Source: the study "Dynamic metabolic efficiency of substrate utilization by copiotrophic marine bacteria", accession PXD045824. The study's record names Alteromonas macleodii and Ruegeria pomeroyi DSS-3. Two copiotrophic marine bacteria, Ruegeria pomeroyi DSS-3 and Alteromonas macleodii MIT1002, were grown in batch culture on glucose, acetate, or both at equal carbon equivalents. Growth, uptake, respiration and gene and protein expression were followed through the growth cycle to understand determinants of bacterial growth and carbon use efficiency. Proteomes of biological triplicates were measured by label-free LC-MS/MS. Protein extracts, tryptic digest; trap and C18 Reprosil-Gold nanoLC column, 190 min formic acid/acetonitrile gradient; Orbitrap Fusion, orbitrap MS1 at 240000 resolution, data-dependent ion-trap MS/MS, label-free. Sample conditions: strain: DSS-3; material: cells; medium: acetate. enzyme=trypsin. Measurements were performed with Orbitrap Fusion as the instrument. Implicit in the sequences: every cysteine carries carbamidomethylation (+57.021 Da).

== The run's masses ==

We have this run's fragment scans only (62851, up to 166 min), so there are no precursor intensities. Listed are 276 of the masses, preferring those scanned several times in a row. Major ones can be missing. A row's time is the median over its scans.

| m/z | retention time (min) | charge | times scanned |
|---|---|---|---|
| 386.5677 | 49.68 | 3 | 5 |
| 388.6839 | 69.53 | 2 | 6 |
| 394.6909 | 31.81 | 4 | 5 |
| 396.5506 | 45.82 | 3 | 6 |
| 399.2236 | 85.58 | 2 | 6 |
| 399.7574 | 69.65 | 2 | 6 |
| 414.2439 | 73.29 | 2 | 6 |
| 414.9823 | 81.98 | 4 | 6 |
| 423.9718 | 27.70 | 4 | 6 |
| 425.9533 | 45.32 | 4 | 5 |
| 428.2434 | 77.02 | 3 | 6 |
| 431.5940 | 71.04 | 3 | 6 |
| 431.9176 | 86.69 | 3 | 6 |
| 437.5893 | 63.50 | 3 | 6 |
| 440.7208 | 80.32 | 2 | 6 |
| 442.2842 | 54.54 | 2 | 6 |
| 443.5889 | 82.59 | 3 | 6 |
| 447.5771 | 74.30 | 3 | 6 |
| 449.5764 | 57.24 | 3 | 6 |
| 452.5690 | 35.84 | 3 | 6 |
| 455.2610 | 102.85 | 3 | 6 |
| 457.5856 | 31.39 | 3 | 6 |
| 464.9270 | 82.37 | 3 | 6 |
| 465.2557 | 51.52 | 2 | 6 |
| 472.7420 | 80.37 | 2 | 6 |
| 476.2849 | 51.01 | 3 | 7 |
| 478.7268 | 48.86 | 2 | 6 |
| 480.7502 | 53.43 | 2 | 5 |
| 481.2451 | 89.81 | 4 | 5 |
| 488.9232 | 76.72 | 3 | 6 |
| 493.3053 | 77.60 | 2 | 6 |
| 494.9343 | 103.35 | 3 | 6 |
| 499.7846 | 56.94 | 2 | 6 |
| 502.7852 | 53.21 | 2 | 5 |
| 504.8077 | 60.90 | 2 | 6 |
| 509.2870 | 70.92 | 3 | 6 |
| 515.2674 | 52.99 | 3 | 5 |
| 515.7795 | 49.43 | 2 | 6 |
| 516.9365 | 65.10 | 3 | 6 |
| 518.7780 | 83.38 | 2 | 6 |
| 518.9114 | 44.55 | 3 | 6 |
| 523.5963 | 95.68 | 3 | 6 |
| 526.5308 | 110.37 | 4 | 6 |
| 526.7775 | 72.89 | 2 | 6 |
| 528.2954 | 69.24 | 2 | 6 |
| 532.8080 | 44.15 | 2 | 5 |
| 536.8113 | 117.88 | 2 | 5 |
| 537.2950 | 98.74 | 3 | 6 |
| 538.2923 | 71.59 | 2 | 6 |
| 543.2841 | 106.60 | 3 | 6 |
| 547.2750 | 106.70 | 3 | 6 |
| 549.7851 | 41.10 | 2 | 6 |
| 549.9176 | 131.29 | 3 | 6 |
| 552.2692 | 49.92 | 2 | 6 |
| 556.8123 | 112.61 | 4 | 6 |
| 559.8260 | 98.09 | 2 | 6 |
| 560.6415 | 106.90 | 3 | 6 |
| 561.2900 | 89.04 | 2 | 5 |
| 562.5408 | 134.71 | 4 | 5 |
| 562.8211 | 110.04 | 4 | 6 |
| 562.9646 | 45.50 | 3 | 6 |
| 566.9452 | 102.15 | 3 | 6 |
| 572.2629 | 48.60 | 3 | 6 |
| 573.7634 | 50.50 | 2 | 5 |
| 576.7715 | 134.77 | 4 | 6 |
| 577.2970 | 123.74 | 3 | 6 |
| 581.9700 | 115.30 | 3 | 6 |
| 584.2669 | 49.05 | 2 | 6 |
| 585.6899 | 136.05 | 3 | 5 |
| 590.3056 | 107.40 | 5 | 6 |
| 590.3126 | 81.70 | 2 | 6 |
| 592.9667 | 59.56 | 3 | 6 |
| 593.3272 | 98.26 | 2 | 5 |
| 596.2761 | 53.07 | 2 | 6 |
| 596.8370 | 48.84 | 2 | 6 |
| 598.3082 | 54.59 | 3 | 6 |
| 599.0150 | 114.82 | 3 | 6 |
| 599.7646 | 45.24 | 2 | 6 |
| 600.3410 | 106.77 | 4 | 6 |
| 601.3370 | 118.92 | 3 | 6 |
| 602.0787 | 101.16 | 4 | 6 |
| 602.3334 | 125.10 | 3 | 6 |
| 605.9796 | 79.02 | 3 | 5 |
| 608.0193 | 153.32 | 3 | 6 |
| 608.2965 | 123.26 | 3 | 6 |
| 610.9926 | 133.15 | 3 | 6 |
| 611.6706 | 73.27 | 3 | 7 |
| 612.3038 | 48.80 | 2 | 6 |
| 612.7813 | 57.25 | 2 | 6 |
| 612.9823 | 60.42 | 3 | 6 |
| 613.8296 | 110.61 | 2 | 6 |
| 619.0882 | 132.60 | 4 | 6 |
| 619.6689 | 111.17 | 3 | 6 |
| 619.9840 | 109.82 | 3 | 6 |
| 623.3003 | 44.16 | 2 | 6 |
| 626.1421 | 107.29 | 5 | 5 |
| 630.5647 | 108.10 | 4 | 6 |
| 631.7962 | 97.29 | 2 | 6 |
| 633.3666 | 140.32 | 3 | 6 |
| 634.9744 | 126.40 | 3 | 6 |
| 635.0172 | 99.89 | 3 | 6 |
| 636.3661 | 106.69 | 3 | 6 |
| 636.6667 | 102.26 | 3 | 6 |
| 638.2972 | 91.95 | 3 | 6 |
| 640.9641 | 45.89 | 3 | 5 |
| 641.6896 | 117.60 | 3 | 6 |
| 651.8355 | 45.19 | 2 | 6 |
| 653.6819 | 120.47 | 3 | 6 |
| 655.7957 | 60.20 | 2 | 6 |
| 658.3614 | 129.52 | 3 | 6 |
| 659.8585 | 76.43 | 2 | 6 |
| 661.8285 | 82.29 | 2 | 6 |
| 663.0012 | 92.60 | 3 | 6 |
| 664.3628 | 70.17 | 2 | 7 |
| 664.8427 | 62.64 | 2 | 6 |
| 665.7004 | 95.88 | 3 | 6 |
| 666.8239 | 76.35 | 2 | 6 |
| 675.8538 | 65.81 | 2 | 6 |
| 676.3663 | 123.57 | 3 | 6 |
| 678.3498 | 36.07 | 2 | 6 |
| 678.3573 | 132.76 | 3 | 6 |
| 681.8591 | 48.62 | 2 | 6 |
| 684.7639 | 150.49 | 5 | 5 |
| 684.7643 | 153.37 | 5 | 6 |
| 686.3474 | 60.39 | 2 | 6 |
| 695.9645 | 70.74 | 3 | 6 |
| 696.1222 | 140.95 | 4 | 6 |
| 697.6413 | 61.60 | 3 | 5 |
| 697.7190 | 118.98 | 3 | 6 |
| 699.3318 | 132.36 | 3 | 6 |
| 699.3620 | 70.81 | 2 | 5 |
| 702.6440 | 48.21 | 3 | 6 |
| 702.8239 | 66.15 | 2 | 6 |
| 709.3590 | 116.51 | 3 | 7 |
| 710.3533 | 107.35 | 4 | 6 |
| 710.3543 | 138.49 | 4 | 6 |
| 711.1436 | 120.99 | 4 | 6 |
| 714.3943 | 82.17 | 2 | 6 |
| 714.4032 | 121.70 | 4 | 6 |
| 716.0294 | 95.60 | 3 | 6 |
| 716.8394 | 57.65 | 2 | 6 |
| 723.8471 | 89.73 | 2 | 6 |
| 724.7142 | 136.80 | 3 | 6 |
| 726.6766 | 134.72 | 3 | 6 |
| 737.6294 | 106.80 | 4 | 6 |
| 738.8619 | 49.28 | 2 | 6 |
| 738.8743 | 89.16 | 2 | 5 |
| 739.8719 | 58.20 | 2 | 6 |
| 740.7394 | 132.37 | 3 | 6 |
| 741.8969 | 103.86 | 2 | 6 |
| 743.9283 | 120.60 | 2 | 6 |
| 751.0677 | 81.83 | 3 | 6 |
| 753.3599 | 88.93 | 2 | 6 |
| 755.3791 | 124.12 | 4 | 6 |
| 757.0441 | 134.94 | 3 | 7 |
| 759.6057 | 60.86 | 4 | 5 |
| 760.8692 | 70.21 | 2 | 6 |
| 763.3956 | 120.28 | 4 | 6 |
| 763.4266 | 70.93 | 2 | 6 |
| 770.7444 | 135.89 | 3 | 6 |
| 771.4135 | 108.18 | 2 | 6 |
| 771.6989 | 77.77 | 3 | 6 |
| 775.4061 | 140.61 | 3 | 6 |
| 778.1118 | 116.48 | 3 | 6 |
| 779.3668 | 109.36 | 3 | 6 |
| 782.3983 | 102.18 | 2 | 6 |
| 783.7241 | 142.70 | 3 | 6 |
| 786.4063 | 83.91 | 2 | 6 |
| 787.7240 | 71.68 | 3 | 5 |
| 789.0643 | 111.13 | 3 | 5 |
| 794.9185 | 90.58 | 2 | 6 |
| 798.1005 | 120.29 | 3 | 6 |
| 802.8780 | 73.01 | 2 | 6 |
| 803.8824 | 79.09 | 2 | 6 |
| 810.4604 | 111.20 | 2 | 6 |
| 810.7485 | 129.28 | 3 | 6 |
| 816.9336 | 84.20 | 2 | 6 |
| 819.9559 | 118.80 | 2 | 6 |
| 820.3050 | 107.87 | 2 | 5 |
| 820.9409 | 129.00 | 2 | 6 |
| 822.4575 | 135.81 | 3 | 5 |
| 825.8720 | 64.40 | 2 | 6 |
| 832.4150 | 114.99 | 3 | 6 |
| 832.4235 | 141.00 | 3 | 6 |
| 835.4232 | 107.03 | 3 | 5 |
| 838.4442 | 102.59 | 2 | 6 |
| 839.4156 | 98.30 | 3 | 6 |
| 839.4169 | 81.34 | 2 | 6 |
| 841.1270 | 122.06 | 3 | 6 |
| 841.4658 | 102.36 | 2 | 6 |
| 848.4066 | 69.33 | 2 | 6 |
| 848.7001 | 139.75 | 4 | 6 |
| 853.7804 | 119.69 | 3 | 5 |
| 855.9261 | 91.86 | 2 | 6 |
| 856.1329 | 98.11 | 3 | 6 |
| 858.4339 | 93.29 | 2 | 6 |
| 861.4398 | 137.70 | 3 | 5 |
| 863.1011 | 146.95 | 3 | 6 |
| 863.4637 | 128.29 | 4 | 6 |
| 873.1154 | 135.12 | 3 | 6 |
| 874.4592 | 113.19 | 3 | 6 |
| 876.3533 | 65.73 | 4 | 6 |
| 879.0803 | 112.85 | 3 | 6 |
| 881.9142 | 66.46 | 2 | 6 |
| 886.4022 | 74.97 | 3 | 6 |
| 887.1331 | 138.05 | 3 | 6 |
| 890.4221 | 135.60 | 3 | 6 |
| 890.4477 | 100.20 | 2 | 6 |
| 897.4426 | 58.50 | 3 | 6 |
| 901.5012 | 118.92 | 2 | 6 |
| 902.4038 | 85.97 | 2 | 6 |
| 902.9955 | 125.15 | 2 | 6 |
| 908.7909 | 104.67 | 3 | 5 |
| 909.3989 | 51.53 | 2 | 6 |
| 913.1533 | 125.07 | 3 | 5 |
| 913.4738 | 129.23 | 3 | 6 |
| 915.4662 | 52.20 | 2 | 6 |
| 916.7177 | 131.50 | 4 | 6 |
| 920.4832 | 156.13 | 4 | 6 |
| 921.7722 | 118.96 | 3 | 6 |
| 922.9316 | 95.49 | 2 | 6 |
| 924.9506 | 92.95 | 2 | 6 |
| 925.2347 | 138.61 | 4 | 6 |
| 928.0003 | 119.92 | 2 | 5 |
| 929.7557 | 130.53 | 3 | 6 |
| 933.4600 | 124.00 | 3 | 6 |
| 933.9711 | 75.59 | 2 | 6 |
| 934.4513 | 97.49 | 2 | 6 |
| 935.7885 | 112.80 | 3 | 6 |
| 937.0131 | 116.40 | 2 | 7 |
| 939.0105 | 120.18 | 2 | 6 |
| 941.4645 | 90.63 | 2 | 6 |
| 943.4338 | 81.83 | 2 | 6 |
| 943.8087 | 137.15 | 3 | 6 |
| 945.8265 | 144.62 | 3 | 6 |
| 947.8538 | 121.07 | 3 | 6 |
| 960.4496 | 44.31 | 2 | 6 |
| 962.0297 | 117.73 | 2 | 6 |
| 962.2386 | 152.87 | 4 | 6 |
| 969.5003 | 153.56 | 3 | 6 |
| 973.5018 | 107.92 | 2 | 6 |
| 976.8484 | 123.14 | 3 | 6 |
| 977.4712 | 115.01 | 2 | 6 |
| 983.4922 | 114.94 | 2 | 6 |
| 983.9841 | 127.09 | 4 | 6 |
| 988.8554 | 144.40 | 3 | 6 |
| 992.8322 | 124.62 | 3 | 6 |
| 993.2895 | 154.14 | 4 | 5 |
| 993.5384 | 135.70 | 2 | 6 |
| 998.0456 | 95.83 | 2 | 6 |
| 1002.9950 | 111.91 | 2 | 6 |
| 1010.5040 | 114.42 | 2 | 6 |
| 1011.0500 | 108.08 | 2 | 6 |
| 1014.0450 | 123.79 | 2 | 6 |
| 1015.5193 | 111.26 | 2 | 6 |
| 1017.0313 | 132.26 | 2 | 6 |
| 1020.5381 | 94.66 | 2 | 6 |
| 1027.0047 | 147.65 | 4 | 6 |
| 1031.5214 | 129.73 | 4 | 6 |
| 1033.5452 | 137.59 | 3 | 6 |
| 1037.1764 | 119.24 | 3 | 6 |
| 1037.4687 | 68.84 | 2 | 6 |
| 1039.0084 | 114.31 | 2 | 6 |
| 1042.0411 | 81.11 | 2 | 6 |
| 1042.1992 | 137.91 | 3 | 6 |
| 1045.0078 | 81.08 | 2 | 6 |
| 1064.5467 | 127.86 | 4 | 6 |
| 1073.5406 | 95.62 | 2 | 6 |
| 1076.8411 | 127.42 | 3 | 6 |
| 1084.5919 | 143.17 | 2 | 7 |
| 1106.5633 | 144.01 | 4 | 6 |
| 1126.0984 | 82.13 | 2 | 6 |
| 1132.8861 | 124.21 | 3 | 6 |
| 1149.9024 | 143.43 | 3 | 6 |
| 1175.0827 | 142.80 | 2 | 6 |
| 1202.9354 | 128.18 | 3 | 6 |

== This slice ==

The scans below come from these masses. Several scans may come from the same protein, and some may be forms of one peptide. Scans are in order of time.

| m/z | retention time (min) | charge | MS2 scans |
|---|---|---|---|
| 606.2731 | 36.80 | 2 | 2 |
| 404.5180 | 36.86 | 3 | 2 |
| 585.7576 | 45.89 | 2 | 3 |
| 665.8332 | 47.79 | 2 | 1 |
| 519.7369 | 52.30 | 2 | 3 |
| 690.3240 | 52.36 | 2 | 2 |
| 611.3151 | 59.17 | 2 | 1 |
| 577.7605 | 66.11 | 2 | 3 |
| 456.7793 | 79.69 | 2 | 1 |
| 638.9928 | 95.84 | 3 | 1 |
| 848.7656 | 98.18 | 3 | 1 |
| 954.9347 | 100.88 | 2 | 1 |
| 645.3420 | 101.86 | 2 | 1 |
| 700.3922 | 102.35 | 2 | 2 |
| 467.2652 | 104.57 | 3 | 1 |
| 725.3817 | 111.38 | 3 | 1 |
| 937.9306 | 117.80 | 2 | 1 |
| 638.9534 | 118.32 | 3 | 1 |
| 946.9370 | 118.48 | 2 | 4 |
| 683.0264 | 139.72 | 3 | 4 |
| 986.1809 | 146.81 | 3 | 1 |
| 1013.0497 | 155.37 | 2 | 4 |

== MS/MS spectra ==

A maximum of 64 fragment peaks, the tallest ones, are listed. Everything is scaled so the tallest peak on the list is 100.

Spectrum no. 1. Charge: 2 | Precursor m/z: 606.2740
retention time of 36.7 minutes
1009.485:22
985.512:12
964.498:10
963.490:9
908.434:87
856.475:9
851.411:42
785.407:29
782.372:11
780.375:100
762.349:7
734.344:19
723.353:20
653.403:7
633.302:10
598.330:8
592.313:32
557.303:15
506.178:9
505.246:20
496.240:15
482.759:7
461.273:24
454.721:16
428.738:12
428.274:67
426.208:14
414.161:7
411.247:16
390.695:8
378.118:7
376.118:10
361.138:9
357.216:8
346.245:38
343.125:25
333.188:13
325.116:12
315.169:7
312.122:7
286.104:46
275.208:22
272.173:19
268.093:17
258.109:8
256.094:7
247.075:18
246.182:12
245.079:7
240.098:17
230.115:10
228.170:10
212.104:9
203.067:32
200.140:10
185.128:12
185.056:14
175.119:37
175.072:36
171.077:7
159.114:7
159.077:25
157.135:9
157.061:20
Assignment: DSTGAGMMDAKK
Confidence in the match: 99%
Ion assignments: 159.08 [TG internal]; 175.07 [a2]; 185.06 [b2-H2O]; 200.14 [AK internal]; 203.07 [b2]; 212.10 [TGA-H2O internal]; 230.12 [TGA internal]; 247.08 [MD internal]; 275.21 [y2]; 286.10 [b3-H2O]; 315.17 [DAK internal]; 343.13 [b4-H2O]; 346.25 [y3]; 361.14 [b4]; 378.12 [MMD internal]; 390.70 [y7++]; 414.16 [b5-H2O]; 426.21 [y8++]; 454.72 [y9++]; 461.27 [y4]; 496.24 [y10-H2O++]; 505.25 [y10++]; 592.31 [y5]; 723.35 [y6]; 780.38 [y7]; 851.41 [y8]; 908.43 [y9]; 1009.49 [y10]
Likely also present: VKEALEDPRR (2+), giving 175.12 [y1]; 228.17 [b2]; 357.22 [b3]; 428.27 [y3]; 785.41 [b7]; 985.51 [y8]

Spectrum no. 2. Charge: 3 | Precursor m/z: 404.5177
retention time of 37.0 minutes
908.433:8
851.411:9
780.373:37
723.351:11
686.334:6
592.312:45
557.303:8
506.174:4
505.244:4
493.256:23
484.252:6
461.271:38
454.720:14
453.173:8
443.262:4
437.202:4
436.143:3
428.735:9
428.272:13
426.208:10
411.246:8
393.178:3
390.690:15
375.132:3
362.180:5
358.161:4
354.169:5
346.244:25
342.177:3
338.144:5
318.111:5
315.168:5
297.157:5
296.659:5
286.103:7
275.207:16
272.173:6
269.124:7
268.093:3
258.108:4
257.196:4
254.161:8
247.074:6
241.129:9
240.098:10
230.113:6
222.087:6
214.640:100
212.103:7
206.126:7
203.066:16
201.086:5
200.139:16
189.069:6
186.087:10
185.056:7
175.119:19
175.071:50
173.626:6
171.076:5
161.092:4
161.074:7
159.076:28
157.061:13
The same neutral mass as scan 1, at another charge and at about the same time. The peaks in common include scan 1's y6, y7, y7++, y8, y8++, y9, y9++ and y10++.
Assignment: DSTGAGMMDAKK
Confidence in the match: 99%
Ion assignments: 159.08 [TG internal]; 161.07 [GM-CO internal]; 173.63 [y3++]; 175.07 [a2]; 185.06 [b2-H2O]; 186.09 [GAG internal]; 189.07 [GM internal]; 200.14 [AK internal]; 203.07 [b2]; 212.10 [TGA-H2O internal]; 230.11 [TGA internal]; 247.07 [MD internal]; 257.20 [y2-H2O]; 275.21 [y2]; 286.10 [b3-H2O]; 296.66 [y5++]; 315.17 [DAK internal]; 318.11 [MDA internal]; 346.24 [y3]; 362.18 [y6++]; 390.69 [y7++]; 426.21 [y8++]; 443.26 [y4-H2O]; 454.72 [y9++]; 461.27 [y4]; 505.24 [y10++]; 592.31 [y5]; 723.35 [y6]; 780.37 [y7]; 851.41 [y8]; 908.43 [y9]

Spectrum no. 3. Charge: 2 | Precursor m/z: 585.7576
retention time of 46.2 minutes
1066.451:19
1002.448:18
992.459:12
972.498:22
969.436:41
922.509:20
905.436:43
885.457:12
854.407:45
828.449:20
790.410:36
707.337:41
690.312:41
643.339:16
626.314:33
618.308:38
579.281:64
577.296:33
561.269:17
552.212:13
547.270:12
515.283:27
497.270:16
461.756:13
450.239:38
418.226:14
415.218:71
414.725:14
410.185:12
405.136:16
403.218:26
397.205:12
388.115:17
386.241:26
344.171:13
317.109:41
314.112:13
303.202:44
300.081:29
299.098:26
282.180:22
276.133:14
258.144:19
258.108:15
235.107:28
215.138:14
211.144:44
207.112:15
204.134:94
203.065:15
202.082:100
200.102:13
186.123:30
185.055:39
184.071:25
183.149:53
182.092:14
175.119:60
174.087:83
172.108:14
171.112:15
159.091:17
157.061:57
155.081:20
Assignment: NSDFQEM(+15.99)VGK
Confidence in the match: 99%
Ion assignments: 174.09 [a2]; 184.07 [b2-H2O]; 185.06 [b2-NH3]; 186.12 [y2-H2O]; 202.08 [b2]; 203.07 [SD internal]; 204.13 [y2]; 258.11 [QE internal]; 276.13 [FQ internal]; 299.10 [b3-H2O]; 300.08 [b3-NH3]; 303.20 [y3]; 317.11 [b3]; 386.24 [y4-CH4SO]; 450.24 [y4]; 515.28 [y5-CH4SO]; 552.21 [FQEM(+15.99) internal]; 561.27 [y5-H2O]; 579.28 [y5]; 643.34 [y6-CH4SO]; 690.31 [y6-NH3]; 707.34 [y6]; 790.41 [y7-CH4SO]; 854.41 [y7]; 905.44 [y8-CH4SO]; 969.44 [y8]
Likely also present: QASGPIAEAAEK (2+), giving 200.10 [b2]; 418.23 [y4]; 547.27 [y5]; 618.31 [y6]; 828.45 [y8]; 972.50 [y10]

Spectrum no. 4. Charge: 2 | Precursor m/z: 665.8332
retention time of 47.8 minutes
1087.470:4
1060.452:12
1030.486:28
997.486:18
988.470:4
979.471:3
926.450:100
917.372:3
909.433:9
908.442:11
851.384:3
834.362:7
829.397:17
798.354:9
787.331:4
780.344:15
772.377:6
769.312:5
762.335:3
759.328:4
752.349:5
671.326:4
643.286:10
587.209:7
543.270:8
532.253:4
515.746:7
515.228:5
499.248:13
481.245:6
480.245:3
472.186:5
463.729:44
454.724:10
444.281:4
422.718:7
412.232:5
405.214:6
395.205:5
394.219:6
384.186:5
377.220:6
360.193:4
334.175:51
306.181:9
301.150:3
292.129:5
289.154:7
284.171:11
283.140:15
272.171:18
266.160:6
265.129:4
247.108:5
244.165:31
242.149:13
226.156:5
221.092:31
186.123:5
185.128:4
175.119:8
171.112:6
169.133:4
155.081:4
Assignment: YGIAPGTQMQHK
Confidence in the match: 99%
Ion assignments: 155.08 [PG internal]; 171.11 [GI internal]; 185.13 [IA internal]; 221.09 [b2]; 242.15 [GIA internal]; 266.16 [y2-H2O]; 284.17 [y2]; 306.18 [a3]; 334.18 [b3]; 377.22 [a4]; 384.19 [PGTQ internal]; 394.22 [y3-H2O]; 395.21 [y3-NH3]; 405.21 [b4]; 412.23 [y3]; 454.72 [y8-H2O++]; 463.73 [y8++]; 499.25 [y9++]; 515.23 [PGTQM internal]; 543.27 [y4]; 643.29 [PGTQMQ internal]; 671.33 [y5]; 772.38 [y6]; 829.40 [y7]; 908.44 [y8-H2O]; 926.45 [y8]; 979.47 [y9-H2O]; 997.49 [y9]

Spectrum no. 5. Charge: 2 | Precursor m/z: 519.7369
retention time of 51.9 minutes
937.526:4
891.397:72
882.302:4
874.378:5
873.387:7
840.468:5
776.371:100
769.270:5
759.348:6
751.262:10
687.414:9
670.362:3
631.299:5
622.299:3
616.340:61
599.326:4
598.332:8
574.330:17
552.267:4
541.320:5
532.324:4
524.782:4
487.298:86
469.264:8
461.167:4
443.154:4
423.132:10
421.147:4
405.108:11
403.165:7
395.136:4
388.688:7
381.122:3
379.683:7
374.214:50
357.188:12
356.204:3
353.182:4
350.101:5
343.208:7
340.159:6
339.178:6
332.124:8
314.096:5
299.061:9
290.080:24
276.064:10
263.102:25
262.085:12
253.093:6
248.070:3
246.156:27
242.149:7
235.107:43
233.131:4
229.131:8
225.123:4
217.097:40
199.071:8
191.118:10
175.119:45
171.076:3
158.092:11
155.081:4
Assignment: FDCEIQAR
Confidence in the match: 99%
Ion assignments: 158.09 [y1-NH3]; 175.12 [y1]; 229.13 [y2-NH3]; 235.11 [a2]; 242.15 [IQ internal]; 246.16 [y2]; 248.07 [DC-CO internal]; 262.09 [CE-CO internal]; 263.10 [b2]; 276.06 [DC internal]; 290.08 [CE internal]; 356.20 [y3-H2O]; 357.19 [y3-NH3]; 374.21 [y3]; 379.68 [y6-H2O++]; 388.69 [y6++]; 395.14 [a3]; 403.17 [CEI internal]; 405.11 [DCE internal]; 423.13 [b3]; 487.30 [y4]; 598.33 [y5-H2O]; 616.34 [y5]; 759.35 [y6-NH3]; 776.37 [y6]; 873.39 [y7-H2O]; 874.38 [y7-NH3]; 891.40 [y7]

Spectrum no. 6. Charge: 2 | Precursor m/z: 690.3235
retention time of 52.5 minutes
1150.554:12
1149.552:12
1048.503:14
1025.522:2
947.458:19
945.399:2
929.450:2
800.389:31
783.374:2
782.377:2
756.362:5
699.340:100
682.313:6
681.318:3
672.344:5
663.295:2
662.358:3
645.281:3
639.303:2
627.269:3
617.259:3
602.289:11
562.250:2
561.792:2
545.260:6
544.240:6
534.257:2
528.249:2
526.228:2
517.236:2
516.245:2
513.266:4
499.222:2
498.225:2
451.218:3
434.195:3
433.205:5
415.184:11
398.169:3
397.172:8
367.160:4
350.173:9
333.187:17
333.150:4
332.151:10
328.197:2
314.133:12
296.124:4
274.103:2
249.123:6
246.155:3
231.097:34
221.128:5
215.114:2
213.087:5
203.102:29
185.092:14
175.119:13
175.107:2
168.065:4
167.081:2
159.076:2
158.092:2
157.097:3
Assignment: TETTFTPGPDSAR
Confidence in the match: 99%
Ion assignments: 158.09 [y1-NH3]; 159.08 [SA internal]; 175.12 [y1]; 203.10 [a2]; 213.09 [b2-H2O]; 221.13 [TF-CO internal]; 231.10 [b2]; 246.16 [y2]; 249.12 [TF internal]; 274.10 [DSA internal]; 314.13 [b3-H2O]; 333.19 [y3]; 350.17 [y7++]; 367.16 [PGPD internal]; 415.18 [b4-H2O]; 451.22 [TTFT internal]; 516.25 [y10-NH3++]; 562.25 [b5-H2O]; 602.29 [y6]; 663.30 [b6-H2O]; 682.31 [y7-NH3]; 699.34 [y7]; 782.38 [y8-H2O]; 800.39 [y8]; 929.45 [y9-H2O]; 947.46 [y9]; 1048.50 [y10]; 1149.55 [y11]; 1150.55 [y11 isotope]

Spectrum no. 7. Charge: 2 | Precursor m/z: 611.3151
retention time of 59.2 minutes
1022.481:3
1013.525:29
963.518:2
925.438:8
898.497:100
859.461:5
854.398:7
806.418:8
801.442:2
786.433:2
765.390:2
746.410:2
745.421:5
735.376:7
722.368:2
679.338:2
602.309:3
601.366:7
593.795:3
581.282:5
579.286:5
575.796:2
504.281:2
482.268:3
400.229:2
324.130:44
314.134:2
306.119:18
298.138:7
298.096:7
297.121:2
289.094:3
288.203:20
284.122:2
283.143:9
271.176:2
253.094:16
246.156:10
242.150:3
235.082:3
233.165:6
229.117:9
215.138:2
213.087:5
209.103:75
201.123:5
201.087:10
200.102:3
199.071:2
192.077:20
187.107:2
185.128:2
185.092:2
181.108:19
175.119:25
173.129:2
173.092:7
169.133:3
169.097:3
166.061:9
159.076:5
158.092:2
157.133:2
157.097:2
Assignment: AHDPAEIAEIR
Confidence in the match: 99%
Ion assignments: 157.13 [IA-CO internal]; 158.09 [y1-NH3]; 169.10 [PA internal]; 173.09 [AE-CO internal]; 175.12 [y1]; 181.11 [a2]; 185.09 [DP-CO internal]; 185.13 [IA internal]; 201.09 [AE internal]; 209.10 [b2]; 213.09 [DP internal]; 253.09 [HD internal]; 271.18 [y2-NH3]; 284.12 [DPA internal]; 288.20 [y2]; 298.14 [PAE internal]; 306.12 [b3-H2O]; 324.13 [b3]; 575.80 [y10++]; 601.37 [y5]; 602.31 [p-H2O++]; 801.44 [y7]; 898.50 [y8]; 1013.53 [y9]

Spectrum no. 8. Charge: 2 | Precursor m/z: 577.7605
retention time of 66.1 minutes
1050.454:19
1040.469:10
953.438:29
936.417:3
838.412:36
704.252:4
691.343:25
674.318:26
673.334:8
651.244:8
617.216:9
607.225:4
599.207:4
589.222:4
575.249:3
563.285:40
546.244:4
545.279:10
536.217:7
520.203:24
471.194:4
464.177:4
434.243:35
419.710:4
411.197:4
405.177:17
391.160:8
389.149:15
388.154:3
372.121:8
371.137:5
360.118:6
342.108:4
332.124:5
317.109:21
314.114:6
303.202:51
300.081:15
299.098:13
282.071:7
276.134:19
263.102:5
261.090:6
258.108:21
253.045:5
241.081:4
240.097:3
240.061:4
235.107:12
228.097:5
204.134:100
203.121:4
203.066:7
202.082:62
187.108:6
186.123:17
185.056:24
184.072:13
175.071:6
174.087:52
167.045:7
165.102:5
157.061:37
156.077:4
Against scan 3, the neutral mass is about 15.99 Da lighter. The peaks in common include scan 3's b2, b3, y2 and y3. Shifted by that mass: that scan's y4 to 434.24, y5 to 563.29, y6 to 691.34, y7 to 838.41, y8 to 953.44.
Assignment: NSDFQEMVGK
Confidence in the match: 99%
Ion assignments: 174.09 [a2]; 175.07 [SD-CO internal]; 184.07 [b2-H2O]; 185.06 [b2-NH3]; 186.12 [y2-H2O]; 187.11 [y2-NH3]; 202.08 [b2]; 203.07 [SD internal]; 204.13 [y2]; 235.11 [DF-CO internal]; 240.10 [QE-H2O internal]; 258.11 [QE internal]; 261.09 [EM internal]; 263.10 [DF internal]; 276.13 [FQ internal]; 299.10 [b3-H2O]; 300.08 [b3-NH3]; 303.20 [y3]; 317.11 [b3]; 371.14 [QEM-H2O internal]; 389.15 [QEM internal]; 391.16 [DFQ internal]; 405.18 [FQE internal]; 411.20 [y7-NH3++]; 419.71 [y7++]; 434.24 [y4]; 464.18 [b4]; 520.20 [DFQE internal]; 536.22 [FQEM internal]; 545.28 [y5-H2O]; 563.29 [y5]; 673.33 [y6-H2O]; 674.32 [y6-NH3]; 691.34 [y6]; 704.25 [b6-NH3]; 838.41 [y7]; 936.42 [y8-NH3]; 953.44 [y8]; 1040.47 [y9]

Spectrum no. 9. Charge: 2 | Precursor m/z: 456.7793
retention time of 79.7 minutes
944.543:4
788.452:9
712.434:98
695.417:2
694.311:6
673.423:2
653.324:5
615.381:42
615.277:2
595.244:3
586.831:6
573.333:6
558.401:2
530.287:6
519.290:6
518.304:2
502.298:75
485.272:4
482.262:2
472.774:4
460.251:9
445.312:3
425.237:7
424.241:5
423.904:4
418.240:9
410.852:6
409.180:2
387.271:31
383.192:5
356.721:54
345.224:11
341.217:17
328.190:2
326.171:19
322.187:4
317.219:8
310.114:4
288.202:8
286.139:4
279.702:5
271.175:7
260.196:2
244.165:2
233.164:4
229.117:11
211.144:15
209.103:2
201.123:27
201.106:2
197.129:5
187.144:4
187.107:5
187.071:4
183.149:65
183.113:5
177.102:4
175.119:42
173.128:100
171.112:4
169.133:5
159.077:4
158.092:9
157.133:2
Assignment: TVPIDVLR
Confidence in the match: 99%
Ion assignments: 158.09 [y1-NH3]; 169.13 [VP-CO internal]; 173.13 [a2]; 175.12 [y1]; 183.11 [b2-H2O]; 183.15 [PI-CO internal]; 197.13 [VP internal]; 201.12 [b2]; 211.14 [PI internal]; 229.12 [ID internal]; 271.18 [y2-NH3]; 288.20 [y2]; 326.17 [PID internal]; 356.72 [y6++]; 387.27 [y3]; 425.24 [VPID internal]; 485.27 [y4-NH3]; 502.30 [y4]; 615.38 [y5]; 712.43 [y6]
Likely also present: VDGHVDAVLDAVR (3+), giving 345.22 [y3]; 409.18 [b4]; 460.25 [y4]; 573.33 [y5]; 694.31 [b7]

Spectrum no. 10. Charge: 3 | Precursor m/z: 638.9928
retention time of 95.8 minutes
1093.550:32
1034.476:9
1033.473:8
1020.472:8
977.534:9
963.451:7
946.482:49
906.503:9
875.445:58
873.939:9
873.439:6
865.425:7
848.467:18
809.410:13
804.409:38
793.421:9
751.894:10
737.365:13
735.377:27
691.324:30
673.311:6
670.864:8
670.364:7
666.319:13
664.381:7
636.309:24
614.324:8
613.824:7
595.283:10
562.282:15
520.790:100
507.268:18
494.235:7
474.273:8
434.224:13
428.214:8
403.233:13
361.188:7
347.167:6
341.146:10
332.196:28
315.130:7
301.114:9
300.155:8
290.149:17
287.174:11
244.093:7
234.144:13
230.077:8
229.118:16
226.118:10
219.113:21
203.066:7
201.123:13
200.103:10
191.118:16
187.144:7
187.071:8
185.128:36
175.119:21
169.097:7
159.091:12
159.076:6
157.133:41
Assignment: APQDYLADPNWAAGLRR with an M+1 precursor
Confidence in the match: 90%
Ion assignments: 159.09 [imm W]; 169.10 [b2]; 175.12 [y1]; 520.79 [y9++]; 613.82 [y11++]; 614.32 [y11++ isotope]; 670.36 [y12++]; 670.86 [y12++ isotope]; 751.89 [y13++]; 809.41 [y14++]; 873.44 [y15++]; 873.94 [y15++ isotope]

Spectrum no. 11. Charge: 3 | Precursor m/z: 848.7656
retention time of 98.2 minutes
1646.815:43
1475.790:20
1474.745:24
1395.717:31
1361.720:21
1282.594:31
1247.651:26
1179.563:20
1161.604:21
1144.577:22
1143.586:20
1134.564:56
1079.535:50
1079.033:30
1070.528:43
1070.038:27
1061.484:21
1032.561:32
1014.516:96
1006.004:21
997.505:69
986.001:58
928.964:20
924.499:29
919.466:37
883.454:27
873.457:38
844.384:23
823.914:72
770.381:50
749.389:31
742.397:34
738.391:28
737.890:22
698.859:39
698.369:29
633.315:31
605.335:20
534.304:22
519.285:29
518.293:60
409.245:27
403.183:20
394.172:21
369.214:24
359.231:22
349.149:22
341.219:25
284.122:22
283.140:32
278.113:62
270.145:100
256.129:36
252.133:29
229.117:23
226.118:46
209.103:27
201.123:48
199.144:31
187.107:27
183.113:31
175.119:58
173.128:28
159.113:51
Assignment: unknown
A peptide near this m/z would explain some peaks: ISSVEGPQVGDLNLHNLHDLTER (3+), giving 175.12 [y1]; 201.12 [b2]; 518.29 [y4]; 770.38 [y6]; 997.51 [y8]; 1134.56 [y9]; 1247.65 [y10]; 1646.82 [y14]

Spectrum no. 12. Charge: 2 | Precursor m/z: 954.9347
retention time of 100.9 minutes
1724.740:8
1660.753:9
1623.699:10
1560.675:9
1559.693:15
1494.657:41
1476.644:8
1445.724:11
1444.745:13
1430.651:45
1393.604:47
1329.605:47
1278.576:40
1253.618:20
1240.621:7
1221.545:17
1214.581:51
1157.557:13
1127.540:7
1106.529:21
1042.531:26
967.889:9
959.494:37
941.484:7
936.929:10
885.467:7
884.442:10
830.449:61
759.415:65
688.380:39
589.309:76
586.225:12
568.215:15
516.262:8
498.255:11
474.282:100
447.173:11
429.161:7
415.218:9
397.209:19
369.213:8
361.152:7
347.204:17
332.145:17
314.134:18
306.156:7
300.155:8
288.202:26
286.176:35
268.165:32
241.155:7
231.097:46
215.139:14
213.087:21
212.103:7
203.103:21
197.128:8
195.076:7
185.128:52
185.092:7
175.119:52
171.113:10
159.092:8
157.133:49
Assignment: ALTETDGDM(+15.99)EAAVDWLR
Confidence in the match: 99%
Ion assignments: 157.13 [a2]; 159.09 [imm W]; 171.11 [AV internal]; 175.12 [y1]; 185.13 [b2]; 197.13 [LT-H2O internal]; 203.10 [TE-CO internal]; 213.09 [TE-H2O internal]; 215.14 [LT internal]; 231.10 [TE internal]; 268.17 [b3-H2O]; 286.18 [b3]; 288.20 [y2]; 314.13 [TET-H2O internal]; 332.15 [TET internal]; 397.21 [b4-H2O]; 415.22 [b4]; 447.17 [TETD internal]; 474.28 [y3]; 498.26 [b5-H2O]; 516.26 [b5]; 589.31 [y4]; 688.38 [y5]; 759.42 [y6]; 830.45 [y7]; 941.48 [y8-H2O]; 959.49 [y8]; 1042.53 [y9-CH4SO]; 1106.53 [y9]; 1157.56 [y10-CH4SO]; 1214.58 [y11-CH4SO]; 1221.55 [y10]; 1278.58 [y11]; 1329.61 [y12-CH4SO]; 1393.60 [y12]; 1430.65 [y13-CH4SO]; 1476.64 [y13-H2O]; 1494.66 [y13]; 1559.69 [y14-CH4SO]; 1623.70 [y14]; 1660.75 [y15-CH4SO]; 1724.74 [y15]

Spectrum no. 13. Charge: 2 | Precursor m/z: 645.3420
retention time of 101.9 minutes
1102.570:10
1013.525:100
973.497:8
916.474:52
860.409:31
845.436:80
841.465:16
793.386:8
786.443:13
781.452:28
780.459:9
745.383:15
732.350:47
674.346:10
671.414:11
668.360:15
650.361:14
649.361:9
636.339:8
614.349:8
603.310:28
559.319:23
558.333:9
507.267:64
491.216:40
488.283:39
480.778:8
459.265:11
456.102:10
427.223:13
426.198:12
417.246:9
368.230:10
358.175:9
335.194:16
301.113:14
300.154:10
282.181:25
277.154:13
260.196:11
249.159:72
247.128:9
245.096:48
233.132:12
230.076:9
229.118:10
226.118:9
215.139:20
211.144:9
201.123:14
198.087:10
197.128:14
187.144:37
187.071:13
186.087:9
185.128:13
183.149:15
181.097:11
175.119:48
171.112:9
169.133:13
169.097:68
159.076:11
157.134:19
Assignment: YLPALEDALER
Confidence in the match: 99%
Ion assignments: 157.13 [AL-CO internal]; 159.08 [DA-CO internal]; 169.10 [PA internal]; 175.12 [y1]; 183.15 [LP-CO internal]; 185.13 [AL internal]; 187.07 [DA internal]; 211.14 [LP internal]; 249.16 [a2]; 277.15 [b2]; 282.18 [LPA internal]; 300.15 [DAL internal]; 417.25 [y3]; 488.28 [y4]; 507.27 [y9++]; 558.33 [b5]; 603.31 [y5]; 636.34 [p-H2O++]; 732.35 [y6]; 845.44 [y7]; 916.47 [y8]; 1013.53 [y9]

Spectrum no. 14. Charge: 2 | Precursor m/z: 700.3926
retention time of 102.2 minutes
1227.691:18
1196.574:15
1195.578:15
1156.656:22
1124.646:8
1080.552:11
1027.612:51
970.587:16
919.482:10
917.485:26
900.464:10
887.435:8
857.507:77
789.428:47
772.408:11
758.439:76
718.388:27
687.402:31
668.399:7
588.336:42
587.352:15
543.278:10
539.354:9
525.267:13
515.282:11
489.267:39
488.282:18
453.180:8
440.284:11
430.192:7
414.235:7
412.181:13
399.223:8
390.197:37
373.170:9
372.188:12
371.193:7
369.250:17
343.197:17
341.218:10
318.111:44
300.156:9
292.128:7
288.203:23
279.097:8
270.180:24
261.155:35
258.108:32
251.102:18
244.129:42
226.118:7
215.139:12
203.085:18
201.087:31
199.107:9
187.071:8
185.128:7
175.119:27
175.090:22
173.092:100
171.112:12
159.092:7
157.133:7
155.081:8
Assignment: TAAEGLVAVVVEGGK
Confidence in the match: 99%
Ion assignments: 155.08 [b2-H2O]; 171.11 [GL internal]; 173.09 [b2]; 187.07 [EG internal]; 201.09 [AE internal]; 226.12 [b3-H2O]; 244.13 [b3]; 258.11 [AEG internal]; 261.16 [y3]; 270.18 [GLV internal]; 300.16 [EGL internal]; 341.22 [GLVA internal]; 369.25 [VAVV internal]; 371.19 [AEGL internal]; 372.19 [y4-H2O]; 373.17 [b4]; 390.20 [y4]; 399.22 [EGLV internal]; 412.18 [b5-H2O]; 430.19 [b5]; 489.27 [y5]; 515.28 [a6]; 525.27 [b6-H2O]; 543.28 [b6]; 588.34 [y6]; 687.40 [y7]; 758.44 [y8]; 857.51 [y9]; 970.59 [y10]; 1027.61 [y11]; 1156.66 [y12]; 1227.69 [y13]
Likely also present: MADYQAMVAELR (2+), giving 175.12 [y1]; 203.09 [b2]; 288.20 [y2]; 318.11 [b3]; 488.28 [y4]; 587.35 [y5]; 718.39 [y6]; 789.43 [y7]; 917.49 [y8]; 1080.55 [y9]; 1195.58 [y10]

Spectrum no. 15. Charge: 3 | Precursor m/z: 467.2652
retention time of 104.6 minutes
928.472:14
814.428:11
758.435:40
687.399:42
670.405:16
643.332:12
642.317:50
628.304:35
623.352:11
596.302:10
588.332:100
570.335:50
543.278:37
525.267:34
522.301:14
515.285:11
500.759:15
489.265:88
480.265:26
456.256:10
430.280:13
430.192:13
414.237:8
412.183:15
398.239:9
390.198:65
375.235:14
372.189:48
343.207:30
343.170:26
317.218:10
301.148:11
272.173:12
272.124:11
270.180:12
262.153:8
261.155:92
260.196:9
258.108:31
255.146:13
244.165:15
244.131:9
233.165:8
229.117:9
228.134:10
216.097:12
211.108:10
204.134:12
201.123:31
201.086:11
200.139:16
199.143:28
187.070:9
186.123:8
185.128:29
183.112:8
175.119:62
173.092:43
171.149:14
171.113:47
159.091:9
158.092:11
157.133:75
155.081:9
The same neutral mass as scan 14, at another charge, but 2 min later. The peaks in common include scan 14's b5, b6, y3, y4, y5, y6, y7 and y8.
Assignment: TAAEGLVAVVVEGGK
Confidence in the match: 99%
Ion assignments: 155.08 [b2-H2O]; 171.11 [GL internal]; 171.15 [VV-CO internal]; 173.09 [b2]; 186.12 [y2-H2O]; 187.07 [EG internal]; 199.14 [VV internal]; 201.09 [AE internal]; 201.12 [VE-CO internal]; 204.13 [y2]; 211.11 [VE-H2O internal]; 229.12 [VE internal]; 244.13 [b3]; 258.11 [AEG internal]; 261.16 [y3]; 270.18 [GLV internal]; 272.12 [AAE internal]; 372.19 [y4-H2O]; 390.20 [y4]; 412.18 [b5-H2O]; 430.19 [b5]; 489.27 [y5]; 515.29 [a6]; 525.27 [b6-H2O]; 543.28 [b6]; 588.33 [y6]; 687.40 [y7]; 758.44 [y8]

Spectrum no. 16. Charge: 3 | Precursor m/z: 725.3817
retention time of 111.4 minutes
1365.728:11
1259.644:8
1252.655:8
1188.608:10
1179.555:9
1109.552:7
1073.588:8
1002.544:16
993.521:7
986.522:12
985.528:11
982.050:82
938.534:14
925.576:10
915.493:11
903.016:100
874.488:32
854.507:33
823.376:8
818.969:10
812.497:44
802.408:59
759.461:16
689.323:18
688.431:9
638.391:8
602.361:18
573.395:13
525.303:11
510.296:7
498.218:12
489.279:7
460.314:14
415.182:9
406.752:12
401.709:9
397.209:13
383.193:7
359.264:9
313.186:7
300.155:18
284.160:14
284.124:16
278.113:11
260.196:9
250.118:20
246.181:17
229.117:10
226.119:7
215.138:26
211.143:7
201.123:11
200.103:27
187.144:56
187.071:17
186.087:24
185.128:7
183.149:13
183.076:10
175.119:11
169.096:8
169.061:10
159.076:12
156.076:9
Assignment: NYKPADLLADAQDADLTIVK
Confidence in the match: 99%
Ion assignments: 246.18 [y2]; 250.12 [a2]; 278.11 [b2]; 284.12 [PAD internal]; 300.16 [ADL internal]; 359.26 [y3]; 397.21 [PADL internal]; 401.71 [b7++]; 415.18 [DADL internal]; 460.31 [y4]; 573.40 [y5]; 689.32 [b6]; 759.46 [y7]; 802.41 [b7]; 874.49 [y8]; 915.49 [b8]; 985.53 [y9-NH3]; 986.52 [b9]; 1002.54 [y9]; 1073.59 [y10]; 1188.61 [y11]; 1259.64 [y12]

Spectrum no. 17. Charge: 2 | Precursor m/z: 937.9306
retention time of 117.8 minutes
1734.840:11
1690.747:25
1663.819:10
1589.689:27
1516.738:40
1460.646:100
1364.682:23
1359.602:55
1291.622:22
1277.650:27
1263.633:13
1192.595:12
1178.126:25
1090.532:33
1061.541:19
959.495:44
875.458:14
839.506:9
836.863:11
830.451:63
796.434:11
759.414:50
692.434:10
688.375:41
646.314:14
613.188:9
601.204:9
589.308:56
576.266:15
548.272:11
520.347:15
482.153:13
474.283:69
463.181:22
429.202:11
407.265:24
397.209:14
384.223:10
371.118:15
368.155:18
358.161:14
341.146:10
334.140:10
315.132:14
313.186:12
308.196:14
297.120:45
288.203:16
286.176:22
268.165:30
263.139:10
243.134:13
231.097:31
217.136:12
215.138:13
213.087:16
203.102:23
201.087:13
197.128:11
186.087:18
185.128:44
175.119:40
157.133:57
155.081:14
Assignment: ALTETD(-18.01)GDMEAAVDWLR
Confidence in the match: 45%
Runners-up: ALTETDGD(-18.01)MEAAVDWLR (45%)
Ion assignments (top candidate): 157.13 [a2]; 175.12 [y1]; 185.13 [b2]; 197.13 [LT-H2O internal]; 201.09 [EA internal]; 203.10 [TE-CO internal]; 213.09 [TE-H2O internal]; 215.14 [LT internal]; 231.10 [TE internal]; 268.17 [b3-H2O]; 286.18 [b3]; 288.20 [y2]; 371.12 [TD(-18.01)GD internal]; 397.21 [b4-H2O]; 474.28 [y3]; 589.31 [y4]; 688.38 [y5]; 759.41 [y6]; 830.45 [y7]; 836.86 [y15-H2O++]; 959.50 [y8]; 1090.53 [y9]; 1359.60 [y12]; 1460.65 [y13]; 1589.69 [y14]; 1690.75 [y15]

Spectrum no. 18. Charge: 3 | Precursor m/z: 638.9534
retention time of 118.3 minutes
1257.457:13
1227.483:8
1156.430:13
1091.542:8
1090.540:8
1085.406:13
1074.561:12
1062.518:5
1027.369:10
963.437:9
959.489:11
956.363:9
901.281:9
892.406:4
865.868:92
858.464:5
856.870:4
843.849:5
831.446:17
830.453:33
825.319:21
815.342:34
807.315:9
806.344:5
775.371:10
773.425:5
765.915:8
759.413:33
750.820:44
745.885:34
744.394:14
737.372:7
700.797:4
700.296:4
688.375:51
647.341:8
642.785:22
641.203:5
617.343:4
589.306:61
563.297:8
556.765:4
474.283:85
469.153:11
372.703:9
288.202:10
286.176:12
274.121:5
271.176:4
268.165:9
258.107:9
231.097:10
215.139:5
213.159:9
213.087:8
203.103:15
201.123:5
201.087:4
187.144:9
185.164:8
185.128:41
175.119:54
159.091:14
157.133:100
Against scan 12, this peptide measures about 5.98 Da heavier. Recurring here: that scan's y1, y2, y3, y4, y5, y6, y7 and y8.
Assignment: ALTETDGDMEAAVDWLR with a sodium ion in place of a proton (+21.982 Da); the site is not settled
Confidence in the match: 90%
Ion assignments: 157.13 [a2]; 159.09 [imm W]; 175.12 [y1]; 185.13 [b2]; 187.14 [LT-CO internal]; 201.09 [EA internal]; 203.10 [TE-CO internal]; 213.09 [TE-H2O internal]; 215.14 [LT internal]; 231.10 [TE internal]; 268.17 [b3-H2O]; 271.18 [y2-NH3]; 286.18 [b3]; 288.20 [y2]; 474.28 [y3]; 589.31 [y4]; 642.79 [y11++]; 688.38 [y5]; 700.30 [y12++]; 700.80 [y12++ isotope]; 750.82 [y13++]; 759.41 [y6]; 806.34 [y14-H2O++]; 807.32 [b8-H2O]; 815.34 [y14++]; 825.32 [b8]; 830.45 [y7]; 856.87 [y15-H2O++]; 865.87 [y15++]; 956.36 [b9]; 959.49 [y8]; 1085.41 [b10]; 1090.54 [y9]; 1091.54 [y9 isotope]; 1156.43 [b11]; 1227.48 [b12]

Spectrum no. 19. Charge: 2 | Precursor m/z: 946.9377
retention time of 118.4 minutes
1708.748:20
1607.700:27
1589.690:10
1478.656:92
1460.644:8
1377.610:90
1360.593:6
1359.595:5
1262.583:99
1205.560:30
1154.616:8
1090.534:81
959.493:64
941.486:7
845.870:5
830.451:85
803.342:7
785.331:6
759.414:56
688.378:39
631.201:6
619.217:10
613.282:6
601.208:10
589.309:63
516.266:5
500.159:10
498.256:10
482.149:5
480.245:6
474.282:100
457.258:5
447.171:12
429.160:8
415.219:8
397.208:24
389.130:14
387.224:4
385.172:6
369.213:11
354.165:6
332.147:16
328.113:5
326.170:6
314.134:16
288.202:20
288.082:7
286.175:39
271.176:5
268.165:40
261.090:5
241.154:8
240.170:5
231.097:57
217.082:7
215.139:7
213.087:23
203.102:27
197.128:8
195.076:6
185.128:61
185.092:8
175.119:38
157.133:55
Relative to scan 12, this peptide measures about 15.99 Da lighter. The peaks in common include that scan's y1, y2, y3, y4, y5, y6, y7 and y8. Moved by the same mass: scan 12's y9 to 1090.53, y10 to 1205.56, y11 to 1262.58, y12 to 1377.61, y13 to 1478.66.
Assignment: ALTETDGDMEAAVDWLR
Confidence in the match: 99%
Ion assignments: 157.13 [a2]; 175.12 [y1]; 185.13 [b2]; 197.13 [LT-H2O internal]; 203.10 [TE-CO internal]; 213.09 [TE-H2O internal]; 215.14 [LT internal]; 217.08 [TD internal]; 231.10 [TE internal]; 261.09 [ME internal]; 268.17 [b3-H2O]; 271.18 [y2-NH3]; 286.18 [b3]; 288.08 [DGD internal]; 288.20 [y2]; 314.13 [TET-H2O internal]; 332.15 [TET internal]; 387.22 [a4]; 389.13 [TDGD internal]; 397.21 [b4-H2O]; 415.22 [b4]; 447.17 [TETD internal]; 457.26 [y3-NH3]; 474.28 [y3]; 480.25 [y8++]; 498.26 [b5-H2O]; 516.27 [b5]; 589.31 [y4]; 613.28 [b6-H2O]; 688.38 [y5]; 759.41 [y6]; 785.33 [b8-H2O]; 803.34 [b8]; 830.45 [y7]; 845.87 [y15-H2O++]; 941.49 [y8-H2O]; 959.49 [y8]; 1090.53 [y9]; 1205.56 [y10]; 1262.58 [y11]; 1359.60 [y12-H2O]; 1360.59 [y12-NH3]; 1377.61 [y12]; 1460.64 [y13-H2O]; 1478.66 [y13]; 1589.69 [y14-H2O]; 1607.70 [y14]; 1708.75 [y15]

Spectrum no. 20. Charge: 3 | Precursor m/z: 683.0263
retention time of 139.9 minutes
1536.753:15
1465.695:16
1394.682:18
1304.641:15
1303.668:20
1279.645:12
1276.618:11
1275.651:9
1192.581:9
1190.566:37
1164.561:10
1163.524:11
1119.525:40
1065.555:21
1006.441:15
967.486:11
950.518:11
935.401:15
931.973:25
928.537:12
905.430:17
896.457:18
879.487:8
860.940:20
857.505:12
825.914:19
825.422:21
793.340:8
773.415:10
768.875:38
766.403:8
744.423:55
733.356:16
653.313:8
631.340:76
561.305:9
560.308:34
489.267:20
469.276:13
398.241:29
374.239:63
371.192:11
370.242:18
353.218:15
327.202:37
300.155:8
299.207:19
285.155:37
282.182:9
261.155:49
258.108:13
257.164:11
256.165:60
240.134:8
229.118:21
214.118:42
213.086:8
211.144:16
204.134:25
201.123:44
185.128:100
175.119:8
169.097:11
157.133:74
Assignment: IAAAALAADDVDALLAADLGGK and a sodium ion in place of a proton (+21.982 Da), position not fixed by the fragments
Confidence in the match: 90%
Ion assignments: 157.13 [a2]; 185.13 [b2]; 201.12 [DL-CO internal]; 204.13 [y2]; 214.12 [AAA internal]; 229.12 [DL internal]; 256.17 [b3]; 258.11 [AAD internal]; 261.16 [y3]; 285.16 [AAAA internal]; 299.21 [a4]; 300.16 [DAL internal]; 327.20 [b4]; 370.24 [a5]; 371.19 [LAAD internal]; 374.24 [y4]; 398.24 [b5]; 489.27 [y5]; 560.31 [y6]; 631.34 [y7]; 733.36 [y15++]; 744.42 [y8]; 768.88 [y16++]; 825.42 [y17++]; 857.51 [y9]; 860.94 [y18++]; 896.46 [y19++]; 905.43 [b10]; 928.54 [y10]; 931.97 [y20++]; 967.49 [y21++]; 1119.53 [b12]; 1190.57 [b13]; 1275.65 [a14]; 1279.65 [y13]; 1303.67 [b14]; 1394.68 [y14]; 1465.70 [y15]; 1536.75 [y16]

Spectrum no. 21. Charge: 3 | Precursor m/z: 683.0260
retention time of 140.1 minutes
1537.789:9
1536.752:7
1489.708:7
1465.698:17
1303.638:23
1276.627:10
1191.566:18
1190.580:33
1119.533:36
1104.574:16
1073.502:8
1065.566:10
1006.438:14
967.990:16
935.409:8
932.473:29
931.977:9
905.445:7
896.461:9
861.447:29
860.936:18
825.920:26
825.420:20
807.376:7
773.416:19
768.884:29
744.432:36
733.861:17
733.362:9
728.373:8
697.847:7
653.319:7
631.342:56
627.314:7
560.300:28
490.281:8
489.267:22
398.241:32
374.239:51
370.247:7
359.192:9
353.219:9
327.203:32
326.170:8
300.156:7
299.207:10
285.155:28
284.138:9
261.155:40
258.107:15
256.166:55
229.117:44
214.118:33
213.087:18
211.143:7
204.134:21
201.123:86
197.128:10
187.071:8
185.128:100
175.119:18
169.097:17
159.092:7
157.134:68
The same precursor as scan 20 and at about the same time. A modification may sit on another residue here, which would move the fragments between the two sites. The peaks in common include that scan's y15, y15++, y16, y16++, y17++, y18++, y19++ and y20++.
Assignment: IAAAALAADDVDALLAADLGGK + a sodium ion in place of a proton (+21.982 Da) (site open)
Confidence in the match: 90%
Ion assignments: 157.13 [a2]; 185.13 [b2]; 187.07 [AD internal]; 201.12 [DL-CO internal]; 204.13 [y2]; 214.12 [AAA internal]; 229.12 [DL internal]; 256.17 [b3]; 258.11 [AAD internal]; 261.16 [y3]; 285.16 [AAAA internal]; 299.21 [a4]; 300.16 [ADL internal]; 327.20 [b4]; 370.25 [a5]; 374.24 [y4]; 398.24 [b5]; 489.27 [y5]; 560.30 [y6]; 631.34 [y7]; 697.85 [y14++]; 733.36 [y15++]; 744.43 [y8]; 768.88 [y16++]; 825.42 [y17++]; 825.92 [y17++ isotope]; 860.94 [y18++]; 896.46 [y19++]; 931.98 [y20++]; 1065.57 [y11]; 1119.53 [b12]; 1190.58 [b13]; 1303.64 [b14]; 1465.70 [y15]; 1536.75 [y16]

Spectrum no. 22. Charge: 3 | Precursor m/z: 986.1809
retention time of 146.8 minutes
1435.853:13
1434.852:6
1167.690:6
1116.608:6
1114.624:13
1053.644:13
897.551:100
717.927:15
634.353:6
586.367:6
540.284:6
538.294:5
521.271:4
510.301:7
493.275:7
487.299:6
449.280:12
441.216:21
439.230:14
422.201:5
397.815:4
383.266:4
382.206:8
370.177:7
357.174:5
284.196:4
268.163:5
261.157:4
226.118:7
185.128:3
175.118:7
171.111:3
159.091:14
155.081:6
Assignment: FALDGLDFDGVDWAPGLNGVPTLVGALAR
Confidence in the match: 90%
Ion assignments: 155.08 [PG internal]; 159.09 [imm W]; 171.11 [GL internal]; 175.12 [y1]; 185.13 [AL internal]; 226.12 [APG internal]; 382.21 [PGLN internal]; 439.23 [PGLNG internal]; 449.28 [y9++]; 487.30 [y5]; 586.37 [y6]; 717.93 [y15++]; 897.55 [y9]; 1053.64 [y11]; 1167.69 [y12]; 1434.85 [y15]

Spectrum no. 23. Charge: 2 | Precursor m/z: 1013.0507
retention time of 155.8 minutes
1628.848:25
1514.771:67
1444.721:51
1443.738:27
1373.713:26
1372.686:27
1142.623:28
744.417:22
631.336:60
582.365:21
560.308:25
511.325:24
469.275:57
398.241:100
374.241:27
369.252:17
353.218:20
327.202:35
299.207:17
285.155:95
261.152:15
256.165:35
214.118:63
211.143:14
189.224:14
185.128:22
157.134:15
Against scan 21, the neutral mass is about 21.97 Da lighter. Shared peaks include scan 21's b3, b4, b5, y3, y4, y6, y7 and y8. Shifted by that mass: that scan's y15 to 1443.74, y16 to 1514.77.
Assignment: IAAAALAADDVDALLAADLGGK
Confidence in the match: 99%
Ion assignments: 157.13 [a2]; 185.13 [b2]; 214.12 [AAA internal]; 256.17 [b3]; 261.15 [y3]; 285.16 [AAAA internal]; 299.21 [a4]; 327.20 [b4]; 369.25 [ALLA internal]; 374.24 [y4]; 398.24 [b5]; 511.33 [b6]; 560.31 [y6]; 582.37 [b7]; 631.34 [y7]; 744.42 [y8]; 1142.62 [y12]; 1372.69 [y14]; 1443.74 [y15]; 1514.77 [y16]

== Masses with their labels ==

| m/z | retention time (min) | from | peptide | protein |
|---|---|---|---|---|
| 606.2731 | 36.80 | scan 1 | DSTGAGMMDAKK | tsf |
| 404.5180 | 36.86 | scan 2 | DSTGAGMMDAKK | tsf |
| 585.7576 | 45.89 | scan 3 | NSDFQEM(+15.99)VGK | tsf |
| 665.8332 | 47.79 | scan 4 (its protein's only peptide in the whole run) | YGIAPGTQMQHK | DUF192 domain-containing protein (Q5LRI9) (rests on one peptide) |
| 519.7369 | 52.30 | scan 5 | FDCEIQAR | Flavin reductase domain protein (Q5LSG2) |
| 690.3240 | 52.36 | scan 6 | TETTFTPGPDSAR | Flavin reductase domain protein (Q5LSG2) |
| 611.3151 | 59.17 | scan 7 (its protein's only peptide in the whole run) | AHDPAEIAEIR | Transcriptional regulator, AraC family (Q5LSV6) (rests on one peptide) |
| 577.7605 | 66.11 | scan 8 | NSDFQEMVGK | tsf |
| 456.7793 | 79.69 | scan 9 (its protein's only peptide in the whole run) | TVPIDVLR | Methyltransferase (Q5LMW1) (rests on one peptide) |
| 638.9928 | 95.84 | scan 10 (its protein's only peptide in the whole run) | APQDYLADPNWAAGLRR with an M+1 precursor | Amidohydrolase family protein (Q5LQE6) (rests on one peptide) |
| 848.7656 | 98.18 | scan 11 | not assigned | - |
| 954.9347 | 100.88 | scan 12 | ALTETDGDM(+15.99)EAAVDWLR | tsf |
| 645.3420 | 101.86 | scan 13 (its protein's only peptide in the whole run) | YLPALEDALER | Glycosyl transferase, group 2 family protein (Q5LQ49) (rests on one peptide) |
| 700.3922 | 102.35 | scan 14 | TAAEGLVAVVVEGGK | tsf |
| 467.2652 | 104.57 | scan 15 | TAAEGLVAVVVEGGK | tsf |
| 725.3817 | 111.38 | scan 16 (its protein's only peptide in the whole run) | NYKPADLLADAQDADLTIVK | Amidohydrolase family protein (Q5LQE6) (rests on one peptide) |
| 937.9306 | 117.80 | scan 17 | ALTETD(-18.01)GDMEAAVDWLR (site uncertain) | tsf |
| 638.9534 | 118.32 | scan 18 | ALTETDGDMEAAVDWLR, carrying a sodium ion in place of a proton (+21.982 Da) at an undetermined site | tsf |
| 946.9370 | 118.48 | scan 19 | ALTETDGDMEAAVDWLR | tsf |
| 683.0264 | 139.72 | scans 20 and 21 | IAAAALAADDVDALLAADLGGK with a sodium ion in place of a proton (+21.982 Da); the site is not settled | tsf |
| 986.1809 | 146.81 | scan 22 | FALDGLDFDGVDWAPGLNGVPTLVGALAR | Flavin reductase domain protein (Q5LSG2) |
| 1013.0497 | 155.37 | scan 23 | IAAAALAADDVDALLAADLGGK | tsf |

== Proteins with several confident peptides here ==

- Scans 1, 2, 3, 8, 12, 14, 15, 17, 18, 19, 20, 21 and 23: 5 peptides of Elongation factor Ts (tsf, Q5LRZ5). These scans cover residues 13-41, 55-69 and 85-116 of its 291 residues.
- Scans 5, 6 and 22: 3 peptides of Flavin reductase domain protein (SPO1806, Q5LSG2). These scans cover residues 2-14 and 92-128 of its 166 residues.
- Scans 10 and 16: 2 peptides of Amidohydrolase family protein (SPO2544, Q5LQE6). These scans cover residues 41-60 and 138-154 of its 301 residues.